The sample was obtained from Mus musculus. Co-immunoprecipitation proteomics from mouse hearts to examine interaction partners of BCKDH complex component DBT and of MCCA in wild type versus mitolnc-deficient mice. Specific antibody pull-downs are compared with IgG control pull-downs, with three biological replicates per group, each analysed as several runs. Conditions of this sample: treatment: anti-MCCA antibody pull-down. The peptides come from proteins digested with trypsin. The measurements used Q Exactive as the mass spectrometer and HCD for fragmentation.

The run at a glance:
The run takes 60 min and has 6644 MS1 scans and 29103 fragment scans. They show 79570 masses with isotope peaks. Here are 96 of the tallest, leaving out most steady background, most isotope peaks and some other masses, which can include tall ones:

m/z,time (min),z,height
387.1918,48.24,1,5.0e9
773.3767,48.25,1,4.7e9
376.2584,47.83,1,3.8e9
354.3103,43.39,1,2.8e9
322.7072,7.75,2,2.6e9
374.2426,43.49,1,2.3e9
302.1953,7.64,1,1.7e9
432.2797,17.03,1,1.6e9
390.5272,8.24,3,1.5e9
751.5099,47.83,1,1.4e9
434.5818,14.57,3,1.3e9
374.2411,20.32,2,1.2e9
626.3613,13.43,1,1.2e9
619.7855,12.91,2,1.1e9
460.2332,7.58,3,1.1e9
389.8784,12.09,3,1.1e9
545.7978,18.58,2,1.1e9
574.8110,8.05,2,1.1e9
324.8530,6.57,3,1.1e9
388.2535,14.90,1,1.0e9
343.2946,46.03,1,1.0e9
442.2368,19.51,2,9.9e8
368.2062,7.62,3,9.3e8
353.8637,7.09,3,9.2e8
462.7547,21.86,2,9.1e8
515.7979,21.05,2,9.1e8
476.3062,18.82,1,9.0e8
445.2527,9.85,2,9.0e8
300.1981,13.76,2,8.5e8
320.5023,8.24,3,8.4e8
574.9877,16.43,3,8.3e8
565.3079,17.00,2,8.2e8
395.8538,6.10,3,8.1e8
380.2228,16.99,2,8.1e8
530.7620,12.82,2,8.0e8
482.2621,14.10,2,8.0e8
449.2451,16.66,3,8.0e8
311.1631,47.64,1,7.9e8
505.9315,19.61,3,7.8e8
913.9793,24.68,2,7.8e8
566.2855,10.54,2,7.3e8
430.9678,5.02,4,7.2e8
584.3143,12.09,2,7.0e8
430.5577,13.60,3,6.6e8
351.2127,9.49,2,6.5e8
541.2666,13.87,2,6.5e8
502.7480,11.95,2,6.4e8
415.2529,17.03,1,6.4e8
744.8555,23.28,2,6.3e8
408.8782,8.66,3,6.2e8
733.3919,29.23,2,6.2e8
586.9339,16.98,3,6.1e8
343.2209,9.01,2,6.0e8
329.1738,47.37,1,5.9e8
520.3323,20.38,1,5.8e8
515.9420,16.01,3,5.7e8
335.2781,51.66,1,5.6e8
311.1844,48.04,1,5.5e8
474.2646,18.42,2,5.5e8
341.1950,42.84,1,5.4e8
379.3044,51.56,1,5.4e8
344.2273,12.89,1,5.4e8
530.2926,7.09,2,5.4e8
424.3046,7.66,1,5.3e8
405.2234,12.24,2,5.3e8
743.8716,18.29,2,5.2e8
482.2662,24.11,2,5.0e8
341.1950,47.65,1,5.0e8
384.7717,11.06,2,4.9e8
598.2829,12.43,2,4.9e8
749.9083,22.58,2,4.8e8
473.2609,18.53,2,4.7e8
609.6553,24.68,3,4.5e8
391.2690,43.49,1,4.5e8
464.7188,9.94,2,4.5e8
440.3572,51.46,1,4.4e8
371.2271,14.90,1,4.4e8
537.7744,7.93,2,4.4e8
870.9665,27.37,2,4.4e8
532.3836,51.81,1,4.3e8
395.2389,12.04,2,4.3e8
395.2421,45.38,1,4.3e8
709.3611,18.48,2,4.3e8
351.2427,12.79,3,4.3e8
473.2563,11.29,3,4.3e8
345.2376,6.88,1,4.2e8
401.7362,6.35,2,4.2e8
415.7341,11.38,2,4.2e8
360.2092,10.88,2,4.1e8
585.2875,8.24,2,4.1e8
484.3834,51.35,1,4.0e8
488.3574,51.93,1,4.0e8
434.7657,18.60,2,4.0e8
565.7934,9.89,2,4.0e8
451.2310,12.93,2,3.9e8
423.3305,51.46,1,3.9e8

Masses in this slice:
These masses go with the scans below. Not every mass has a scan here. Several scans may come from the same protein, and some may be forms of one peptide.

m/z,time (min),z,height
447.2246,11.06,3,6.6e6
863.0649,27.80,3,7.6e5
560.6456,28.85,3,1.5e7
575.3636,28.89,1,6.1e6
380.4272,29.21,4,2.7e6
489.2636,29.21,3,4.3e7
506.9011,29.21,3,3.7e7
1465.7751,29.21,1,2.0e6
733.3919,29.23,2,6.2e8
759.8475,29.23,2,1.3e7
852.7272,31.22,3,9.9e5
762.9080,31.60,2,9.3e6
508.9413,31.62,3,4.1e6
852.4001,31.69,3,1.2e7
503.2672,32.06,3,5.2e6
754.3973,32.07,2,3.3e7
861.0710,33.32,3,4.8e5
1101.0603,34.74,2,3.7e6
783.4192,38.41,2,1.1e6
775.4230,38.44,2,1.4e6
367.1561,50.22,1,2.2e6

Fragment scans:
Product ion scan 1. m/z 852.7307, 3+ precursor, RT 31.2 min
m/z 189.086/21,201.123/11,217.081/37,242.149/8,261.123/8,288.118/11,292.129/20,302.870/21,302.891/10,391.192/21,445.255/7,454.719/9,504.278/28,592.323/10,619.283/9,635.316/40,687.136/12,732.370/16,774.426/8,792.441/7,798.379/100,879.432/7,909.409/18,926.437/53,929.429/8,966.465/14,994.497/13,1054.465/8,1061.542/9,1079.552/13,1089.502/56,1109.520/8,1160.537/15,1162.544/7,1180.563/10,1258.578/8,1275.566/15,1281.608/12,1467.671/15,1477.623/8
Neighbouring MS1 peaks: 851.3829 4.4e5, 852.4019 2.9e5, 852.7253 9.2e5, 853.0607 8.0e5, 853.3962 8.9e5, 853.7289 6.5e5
What it could be:
  SEAPPHIFSISDN[+0.9840]AYQYMLTDR	high
Assigned peaks: 189.086 [a2] | 201.123 [int(SI)] | 217.081 [b2] | 288.118 [b3] | 292.129 [int(YQ)] | 391.192 [y3] | 445.255 [int(PPHI)] | 454.719 [y7-H2O^2+] | 504.278 [y4] | 592.323 [int(PPHIF)] | 619.283 [b6] | 635.316 [y5] | 732.370 [b7] | 798.379 [y6] | 879.432 [b8] | 909.409 [y7-NH3] | 926.437 [y7] | 966.465 [b9] | 1061.542 [b10-H2O] | 1079.552 [b10] | 1089.502 [y8] | 1160.537 [y9] | 1275.566 [y10] | 1281.608 [b12] | 1467.671 [b14] | 1477.623 [y12]

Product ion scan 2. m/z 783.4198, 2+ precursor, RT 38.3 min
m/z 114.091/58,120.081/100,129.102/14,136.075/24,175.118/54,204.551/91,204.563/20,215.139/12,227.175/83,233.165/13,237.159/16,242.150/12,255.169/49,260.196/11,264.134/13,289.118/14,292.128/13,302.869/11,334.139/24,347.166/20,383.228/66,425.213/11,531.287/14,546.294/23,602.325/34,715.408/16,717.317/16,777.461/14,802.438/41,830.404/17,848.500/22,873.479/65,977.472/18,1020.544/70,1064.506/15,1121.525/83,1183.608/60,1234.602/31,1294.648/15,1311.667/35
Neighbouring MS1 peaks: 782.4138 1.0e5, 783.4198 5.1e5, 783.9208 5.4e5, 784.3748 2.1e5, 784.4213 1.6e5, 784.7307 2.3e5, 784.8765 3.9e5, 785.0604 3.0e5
What it could be:
  [+42.0106]-VIQYFASIAAIGDR	medium
Assigned peaks: 114.091 [a1] | 120.081 [imm. F] | 136.075 [imm. Y] | 175.118 [y1] | 227.175 [a2] | 237.159 [b2-H2O] | 242.150 [int(IQ)] | 255.169 [b2] | 264.134 [int(QY-CO)] | 292.128 [int(QY)] | 347.166 [y3] | 383.228 [b3] | 531.287 [y5] | 546.294 [b4] | 602.325 [y6] | 715.408 [y7] | 802.438 [y8] | 873.479 [y9] | 1020.544 [y10] | 1183.608 [y11] | 1294.648 [y12-NH3] | 1311.667 [y12]

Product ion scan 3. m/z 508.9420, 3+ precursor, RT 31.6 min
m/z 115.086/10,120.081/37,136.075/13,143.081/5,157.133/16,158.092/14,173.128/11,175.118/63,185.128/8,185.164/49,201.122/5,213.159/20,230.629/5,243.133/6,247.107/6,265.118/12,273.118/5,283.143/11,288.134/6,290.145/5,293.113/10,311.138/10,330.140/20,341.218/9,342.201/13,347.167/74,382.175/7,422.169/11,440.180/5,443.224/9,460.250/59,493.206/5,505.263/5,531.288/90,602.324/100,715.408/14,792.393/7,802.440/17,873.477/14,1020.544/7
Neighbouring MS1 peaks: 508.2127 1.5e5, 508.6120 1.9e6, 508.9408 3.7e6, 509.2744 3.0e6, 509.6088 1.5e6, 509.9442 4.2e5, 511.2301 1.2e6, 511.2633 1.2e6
What it could be:
  VIQ[+0.9840]YFASIAAIGDR	fairly high
Assigned peaks: 115.086 [int(AA-CO)] | 120.081 [imm. F] | 136.075 [imm. Y] | 143.081 [int(AA)] | 157.133 [int(IA-CO)] | 158.092 [y1-NH3] | 173.128 [int(SI-CO)] | 175.118 [y1] | 185.128 [int(IA)] | 185.164 [a2] | 201.122 [int(SI)] | 213.159 [b2] | 230.629 [y4^2+] | 243.133 [int(IQ[+0.9840])] | 265.118 [int(Q[+0.9840]Y-CO)] | 273.118 [y2-NH3] | 283.143 [int(YF-CO)] | 290.145 [y2] | 293.113 [int(Q[+0.9840]Y)] | 311.138 [int(YF)] | 330.140 [y3-NH3] | 342.201 [b3] | 347.167 [y3] | 382.175 [int(YFA)] | 440.180 [int(Q[+0.9840]YF)] | 443.224 [y4-NH3] | 460.250 [y4] | 505.263 [b4] | 531.288 [y5] | 602.324 [y6] | 715.408 [y7] | 792.393 [b7-H2O] | 802.440 [y8] | 873.477 [y9] | 1020.544 [y10]

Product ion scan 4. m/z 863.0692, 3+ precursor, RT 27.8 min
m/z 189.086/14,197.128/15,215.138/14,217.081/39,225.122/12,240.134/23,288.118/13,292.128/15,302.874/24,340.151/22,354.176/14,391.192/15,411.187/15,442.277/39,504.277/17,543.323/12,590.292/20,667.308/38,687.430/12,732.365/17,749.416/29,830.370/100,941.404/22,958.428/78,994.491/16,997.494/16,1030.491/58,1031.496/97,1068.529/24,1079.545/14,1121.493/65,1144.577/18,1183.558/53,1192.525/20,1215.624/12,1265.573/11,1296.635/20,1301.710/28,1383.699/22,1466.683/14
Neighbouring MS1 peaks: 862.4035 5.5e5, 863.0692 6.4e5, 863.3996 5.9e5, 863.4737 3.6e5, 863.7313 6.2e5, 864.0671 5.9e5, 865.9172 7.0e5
Compared with scan 1, this peptide measures about 31.02 Da heavier. Shared peaks include scan 1's b2, b3, b7, b10, y3 and y4.
What it could be:
  SEAPPHIFSISDNAYQYM[+31.9898]LTDR	fairly high
Assigned peaks: 189.086 [a2] | 197.128 [int(LT-H2O)] | 215.138 [int(LT)] | 217.081 [b2] | 288.118 [b3] | 292.128 [int(YQ)] | 391.192 [y3] | 504.277 [y4] | 667.308 [y5] | 732.365 [b7] | 830.370 [y6] | 941.404 [y7-NH3] | 958.428 [y7] | 1079.545 [b10] | 1121.493 [y8] | 1192.525 [y9] | 1466.683 [b14]

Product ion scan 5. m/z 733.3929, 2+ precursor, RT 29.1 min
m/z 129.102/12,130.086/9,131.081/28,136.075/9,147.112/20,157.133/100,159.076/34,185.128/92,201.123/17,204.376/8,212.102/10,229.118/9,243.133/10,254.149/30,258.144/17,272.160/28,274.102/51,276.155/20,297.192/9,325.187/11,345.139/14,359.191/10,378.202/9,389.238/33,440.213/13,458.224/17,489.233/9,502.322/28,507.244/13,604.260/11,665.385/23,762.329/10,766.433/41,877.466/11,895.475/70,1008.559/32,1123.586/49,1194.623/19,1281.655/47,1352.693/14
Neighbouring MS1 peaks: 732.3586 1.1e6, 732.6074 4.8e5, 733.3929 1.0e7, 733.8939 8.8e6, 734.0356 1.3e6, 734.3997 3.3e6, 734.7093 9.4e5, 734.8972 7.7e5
What it could be:
  LASADIETYLLEK	high
Assigned peaks: 129.102 [y1-H2O] | 130.086 [y1-NH3] | 131.081 [int(AS-CO)] | 136.075 [imm. Y] | 147.112 [y1] | 157.133 [a2] | 159.076 [int(AS)] | 185.128 [b2] | 201.123 [int(DI-CO)] | 229.118 [int(DI)] | 243.133 [int(IE)] | 254.149 [b3-H2O] | 258.144 [y2-H2O] | 272.160 [b3] | 274.102 [int(SAD)] | 276.155 [y2] | 325.187 [b4-H2O] | 345.139 [int(ASAD)] | 378.202 [int(TYL)] | 389.238 [y3] | 440.213 [b5-H2O] | 458.224 [b5] | 502.322 [y4] | 507.244 [int(IETY)] | 665.385 [y5] | 766.433 [y6] | 877.466 [y7-H2O] | 895.475 [y7] | 1008.559 [y8] | 1123.586 [y9] | 1194.623 [y10] | 1281.655 [y11] | 1352.693 [y12]

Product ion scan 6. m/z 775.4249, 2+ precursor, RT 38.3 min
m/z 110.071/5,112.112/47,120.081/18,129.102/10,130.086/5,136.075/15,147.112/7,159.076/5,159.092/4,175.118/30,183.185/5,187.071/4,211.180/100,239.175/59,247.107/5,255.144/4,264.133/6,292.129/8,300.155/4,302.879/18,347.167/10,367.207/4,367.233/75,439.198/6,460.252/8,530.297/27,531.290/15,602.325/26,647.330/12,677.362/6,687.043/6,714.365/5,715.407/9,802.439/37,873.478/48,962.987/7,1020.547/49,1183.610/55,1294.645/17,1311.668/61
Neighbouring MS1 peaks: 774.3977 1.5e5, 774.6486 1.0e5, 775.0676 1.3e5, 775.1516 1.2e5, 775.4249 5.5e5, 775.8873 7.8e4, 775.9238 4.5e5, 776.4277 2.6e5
Relative to scan 3, the neutral mass is about 25.03 Da heavier. Recurring here: scan 3's y3, y4, y5, y6, y7, y8, y9 and y10. Shifted by that mass: scan 3's b3 to 367.233, b4 to 530.297.
What it could be:
  [+26.0157]-VIQYFASIAAIGDR	medium
Assigned peaks: 120.081 [imm. F] | 136.075 [imm. Y] | 159.076 [int(AS)] | 175.118 [y1] | 211.180 [a2] | 239.175 [b2] | 264.133 [int(QY-CO)] | 292.129 [int(QY)] | 347.167 [y3] | 367.233 [b3] | 439.198 [int(QYF)] | 460.252 [y4] | 530.297 [b4] | 531.290 [y5] | 602.325 [y6] | 647.330 [y12-H2O^2+] | 677.362 [b5] | 715.407 [y7] | 802.439 [y8] | 873.478 [y9] | 1020.547 [y10] | 1183.610 [y11] | 1294.645 [y12-NH3] | 1311.668 [y12]

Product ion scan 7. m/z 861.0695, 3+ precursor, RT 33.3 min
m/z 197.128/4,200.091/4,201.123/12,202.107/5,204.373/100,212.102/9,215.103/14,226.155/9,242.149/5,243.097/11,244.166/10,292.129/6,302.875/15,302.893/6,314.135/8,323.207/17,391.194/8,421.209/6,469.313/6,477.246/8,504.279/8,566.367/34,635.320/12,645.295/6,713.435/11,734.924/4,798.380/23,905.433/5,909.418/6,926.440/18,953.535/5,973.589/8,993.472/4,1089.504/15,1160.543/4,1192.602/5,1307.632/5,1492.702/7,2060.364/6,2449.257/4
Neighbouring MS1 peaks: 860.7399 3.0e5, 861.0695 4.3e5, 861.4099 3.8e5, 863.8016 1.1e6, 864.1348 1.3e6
Relative to scan 1, the neutral mass is about 25.02 Da heavier. The peaks in common include scan 1's y3, y4, y5, y6, y7, y8 and y9. Moved by the same mass: that scan's b14 to 1492.702.
What it could be:
  [+26.0157]-SEAPPHIFSISDNAYQYMLTDR	fairly high
Assigned peaks: 215.103 [a2] | 243.097 [b2] | 314.135 [b3] | 391.194 [y3] | 504.279 [y4] | 635.320 [y5] | 645.295 [b6] | 798.380 [y6] | 909.418 [y7-NH3] | 926.440 [y7] | 1089.504 [y8] | 1160.543 [y9] | 1192.602 [b11] | 1307.632 [b12] | 1492.702 [b14]

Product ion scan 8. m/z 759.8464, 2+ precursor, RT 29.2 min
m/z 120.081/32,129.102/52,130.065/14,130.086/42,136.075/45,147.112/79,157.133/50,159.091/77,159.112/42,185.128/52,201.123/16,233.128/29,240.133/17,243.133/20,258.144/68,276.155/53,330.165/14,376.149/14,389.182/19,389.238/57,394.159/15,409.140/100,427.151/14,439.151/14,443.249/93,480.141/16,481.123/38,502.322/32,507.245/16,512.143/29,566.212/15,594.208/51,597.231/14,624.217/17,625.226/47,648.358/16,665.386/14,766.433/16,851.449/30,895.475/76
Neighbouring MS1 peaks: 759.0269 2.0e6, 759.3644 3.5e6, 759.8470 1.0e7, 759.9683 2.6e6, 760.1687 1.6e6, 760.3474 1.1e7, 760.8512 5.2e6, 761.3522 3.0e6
Relative to scan 5, this peptide measures about 52.91 Da heavier. Recurring here: that scan's b2, y1, y2, y3, y4, y5, y6 and y7.
What it could be:
  LASADIETYLLEK + an iron(III) ion in place of three protons (+52.911 Da) (site open)	fairly high
Assigned peaks: 129.102 [y1-H2O] | 130.086 [y1-NH3] | 136.075 [imm. Y] | 147.112 [y1] | 157.133 [a2] | 185.128 [b2] | 243.133 [int(IE)] | 258.144 [y2-H2O] | 276.155 [y2] | 376.149 [int(ETY-H2O)] | 389.238 [y3] | 394.159 [int(ETY)] | 502.322 [y4] | 507.245 [int(IETY)] | 624.217 [b6] | 648.358 [y5-NH3] | 665.386 [y5] | 766.433 [y6] | 895.475 [y7]

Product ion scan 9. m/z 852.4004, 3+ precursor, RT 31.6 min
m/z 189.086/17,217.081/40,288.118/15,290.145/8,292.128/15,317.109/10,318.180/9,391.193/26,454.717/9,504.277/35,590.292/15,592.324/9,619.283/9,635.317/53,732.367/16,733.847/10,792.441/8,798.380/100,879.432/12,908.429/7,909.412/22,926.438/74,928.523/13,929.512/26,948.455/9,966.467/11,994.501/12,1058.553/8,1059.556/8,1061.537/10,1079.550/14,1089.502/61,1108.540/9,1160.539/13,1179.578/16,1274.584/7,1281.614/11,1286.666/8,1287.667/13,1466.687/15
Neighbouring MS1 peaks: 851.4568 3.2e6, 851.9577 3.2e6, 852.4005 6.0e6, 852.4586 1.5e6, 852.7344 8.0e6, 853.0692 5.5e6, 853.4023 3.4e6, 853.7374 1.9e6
Compared with scan 1, the neutral mass is about 0.99 Da lighter. Recurring here: that scan's b12, y3, y4, y5, y6, y7, y8 and y9. Moved by the same mass: that scan's b14 to 1466.687, y10 to 1274.584.
What it could be:
  SEAPPHIFSISDNAYQYMLTDR	high
Assigned peaks: 189.086 [a2] | 217.081 [b2] | 288.118 [b3] | 290.145 [y2] | 292.128 [int(YQ)] | 317.109 [int(SDN)] | 391.193 [y3] | 454.717 [y7-H2O^2+] | 504.277 [y4] | 592.324 [int(PPHIF)] | 619.283 [b6] | 635.317 [y5] | 732.367 [b7] | 733.847 [b14^2+] | 798.380 [y6] | 879.432 [b8] | 908.429 [y7-H2O] | 909.412 [y7-NH3] | 926.438 [y7] | 948.455 [b9-H2O] | 966.467 [b9] | 1061.537 [b10-H2O] | 1079.550 [b10] | 1089.502 [y8] | 1160.539 [y9] | 1274.584 [y10] | 1281.614 [b12] | 1466.687 [b14]

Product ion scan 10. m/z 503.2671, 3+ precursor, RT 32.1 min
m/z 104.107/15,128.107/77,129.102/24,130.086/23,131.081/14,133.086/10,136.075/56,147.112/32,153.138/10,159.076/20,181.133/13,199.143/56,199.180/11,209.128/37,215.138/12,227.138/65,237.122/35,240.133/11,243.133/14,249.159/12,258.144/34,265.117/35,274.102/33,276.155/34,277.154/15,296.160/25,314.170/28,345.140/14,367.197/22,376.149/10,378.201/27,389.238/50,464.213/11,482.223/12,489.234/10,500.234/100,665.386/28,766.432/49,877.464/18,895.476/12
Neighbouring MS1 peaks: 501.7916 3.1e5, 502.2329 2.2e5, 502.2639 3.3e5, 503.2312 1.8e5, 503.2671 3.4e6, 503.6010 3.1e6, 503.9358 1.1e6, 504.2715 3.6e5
Relative to scan 5, this peptide measures about 42.01 Da heavier. Shared peaks include that scan's y1, y2, y3, y5, y6 and y7. Shifted by that mass: that scan's b2 to 227.138, b3 to 314.170, b5 to 500.234.
What it could be:
  [+42.0106]-LASADIETYLLEK	fairly high
Assigned peaks: 128.107 [a1] | 129.102 [y1-H2O] | 130.086 [y1-NH3] | 131.081 [int(AS-CO)] | 136.075 [imm. Y] | 147.112 [y1] | 159.076 [int(AS)] | 199.143 [a2] | 209.128 [b2-H2O] | 215.138 [int(IE-CO)] | 227.138 [b2] | 237.122 [int(TY-CO)] | 243.133 [int(IE)] | 249.159 [int(YL-CO)] | 258.144 [y2-H2O] | 265.117 [int(TY)] | 274.102 [int(SAD)] | 276.155 [y2] | 277.154 [int(YL)] | 296.160 [b3-H2O] | 314.170 [b3] | 345.140 [int(ASAD)] | 367.197 [b4-H2O] | 378.201 [int(TYL)] | 389.238 [y3] | 482.223 [b5-H2O] | 500.234 [b5] | 665.386 [y5] | 766.432 [y6] | 877.464 [y7-H2O] | 895.476 [y7]

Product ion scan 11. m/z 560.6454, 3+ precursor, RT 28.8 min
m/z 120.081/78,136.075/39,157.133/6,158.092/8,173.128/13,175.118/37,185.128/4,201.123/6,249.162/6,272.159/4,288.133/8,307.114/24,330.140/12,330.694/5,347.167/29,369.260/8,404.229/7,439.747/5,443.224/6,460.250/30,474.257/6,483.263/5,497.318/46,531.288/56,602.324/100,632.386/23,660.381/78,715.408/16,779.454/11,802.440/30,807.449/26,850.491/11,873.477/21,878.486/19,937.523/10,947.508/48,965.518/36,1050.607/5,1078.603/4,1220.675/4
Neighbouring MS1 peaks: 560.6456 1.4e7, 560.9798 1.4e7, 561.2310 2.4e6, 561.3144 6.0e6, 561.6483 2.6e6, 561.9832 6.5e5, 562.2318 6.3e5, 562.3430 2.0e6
Compared with scan 3, the neutral mass is about 155.11 Da heavier. Shared peaks include that scan's y1, y3, y4, y5, y6, y7, y8 and y9. Moved by the same mass: that scan's b3 to 497.318 (b4 here), b4 to 660.381 (b5 here).
What it could be:
  RVIQYFASIAAIGDR	high
Assigned peaks: 120.081 [b2-NH3^2+] | 136.075 [imm. Y] | 157.133 [int(IA-CO)] | 158.092 [y1-NH3] | 173.128 [int(SI-CO)] | 175.118 [y1] | 185.128 [int(IA)] | 201.123 [int(SI)] | 249.162 [b4^2+] | 272.159 [int(ASI)] | 330.140 [y3-NH3] | 330.694 [b5^2+] | 347.167 [y3] | 369.260 [b3] | 404.229 [b6^2+] | 439.747 [b7^2+] | 443.224 [y4-NH3] | 460.250 [y4] | 474.257 [b8-H2O^2+] | 483.263 [b8^2+] | 497.318 [b4] | 531.288 [y5] | 602.324 [y6] | 632.386 [a5] | 660.381 [b5] | 715.408 [y7] | 779.454 [a6] | 802.440 [y8] | 807.449 [b6] | 850.491 [a7] | 873.477 [y9] | 878.486 [b7] | 937.523 [a8] | 947.508 [b8-H2O] | 965.518 [b8] | 1050.607 [a9] | 1078.603 [b9] | 1220.675 [b11]

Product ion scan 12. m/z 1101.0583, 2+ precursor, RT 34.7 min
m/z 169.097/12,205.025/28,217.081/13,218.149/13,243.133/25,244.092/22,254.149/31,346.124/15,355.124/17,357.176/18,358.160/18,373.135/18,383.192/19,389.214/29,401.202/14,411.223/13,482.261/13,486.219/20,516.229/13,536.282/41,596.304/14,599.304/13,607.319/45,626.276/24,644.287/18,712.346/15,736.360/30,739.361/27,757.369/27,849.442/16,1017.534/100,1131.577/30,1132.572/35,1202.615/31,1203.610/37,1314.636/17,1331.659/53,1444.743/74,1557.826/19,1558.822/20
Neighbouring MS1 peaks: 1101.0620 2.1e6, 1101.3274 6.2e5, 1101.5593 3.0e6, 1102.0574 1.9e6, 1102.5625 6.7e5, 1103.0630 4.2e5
What it could be:
  GTLEDQIIQAN[+0.9840]PALEAFGNAK	low
  GTLEDQIIQ[+0.9840]ANPALEAFGNAK	low
The doubt is over which residue is modified.
Assigned peaks for the first candidate: 169.097 [int(PA)] | 218.149 [y2] | 243.133 [int(LE)] | 244.092 [int(DQ)] | 254.149 [b3-H2O] | 355.124 [int(EDQ-H2O)] | 357.176 [int(DQI)] | 358.160 [int(LED)] | 373.135 [int(EDQ)] | 383.192 [b4-H2O] | 389.214 [y4] | 401.202 [b4] | 411.223 [int(PALE)] | 482.261 [int(PALEA)] | 486.219 [int(LEDQ)] | 516.229 [b5] | 536.282 [y5] | 607.319 [y6] | 626.276 [b6-H2O] | 644.287 [b6] | 736.360 [y7] | 739.361 [b7-H2O] | 757.369 [b7] | 849.442 [y8] | 1017.534 [y10] | 1314.636 [y13-NH3] | 1331.659 [y13] | 1444.743 [y14] | 1557.826 [y15] | 1558.822 [y15 M+1]

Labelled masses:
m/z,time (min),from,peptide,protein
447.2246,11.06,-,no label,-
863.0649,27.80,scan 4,SEAPPHIFSISDNAYQYM[+31.9898]LTDR,Myh6 (or a close relative)
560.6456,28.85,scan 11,RVIQYFASIAAIGDR,Myh6
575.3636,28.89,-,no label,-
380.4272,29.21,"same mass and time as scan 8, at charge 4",LASADIETYLLEK with an iron(III) ion in place of three protons (+52.911 Da) (unlocalised),Myh6 (or a close relative)
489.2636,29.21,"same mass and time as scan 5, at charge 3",LASADIETYLLEK,Myh6 (or a close relative)
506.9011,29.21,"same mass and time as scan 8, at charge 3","LASADIETYLLEK, carrying an iron(III) ion in place of three protons (+52.911 Da) at an undetermined site",Myh6 (or a close relative)
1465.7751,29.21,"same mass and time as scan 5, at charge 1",LASADIETYLLEK,Myh6 (or a close relative)
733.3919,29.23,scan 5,LASADIETYLLEK,Myh6 (or a close relative)
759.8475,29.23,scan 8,LASADIETYLLEK + an iron(III) ion in place of three protons (+52.911 Da) (site open),Myh6 (or a close relative)
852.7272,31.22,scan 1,SEAPPHIFSISDN[+0.9840]AYQYMLTDR,Myh6 (or a close relative)
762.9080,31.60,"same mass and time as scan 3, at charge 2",VIQ[+0.9840]YFASIAAIGDR,Myh6
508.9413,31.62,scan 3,VIQ[+0.9840]YFASIAAIGDR,Myh6
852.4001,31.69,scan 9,SEAPPHIFSISDNAYQYMLTDR,Myh6 (or a close relative)
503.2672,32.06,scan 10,[+42.0106]-LASADIETYLLEK,Myh6 (or a close relative)
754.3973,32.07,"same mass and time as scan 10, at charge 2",[+42.0106]-LASADIETYLLEK,Myh6 (or a close relative)
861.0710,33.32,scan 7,[+26.0157]-SEAPPHIFSISDNAYQYMLTDR,Myh6 (or a close relative)
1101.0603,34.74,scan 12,GTLEDQIIQAN[+0.9840]PALEAFGNAK (site uncertain),Myh6 (or a close relative)
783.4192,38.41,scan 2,[+42.0106]-VIQYFASIAAIGDR (uncertain),"Myh6, if the peptide is right"
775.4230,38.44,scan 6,[+26.0157]-VIQYFASIAAIGDR (uncertain),"Myh6, if the peptide is right"
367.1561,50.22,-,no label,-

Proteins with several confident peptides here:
- Scans 1, 3, 4, 5, 7, 8, 9, 10, 11 and 12: 5 peptides of Myosin-6 (Myh6, Q02566). These scans cover residues 148-169, 190-204, 215-235 and 259-271 of its 1938 residues. 3 of the peptides could also come from a close relative. Scans 2 and 6 may belong here too.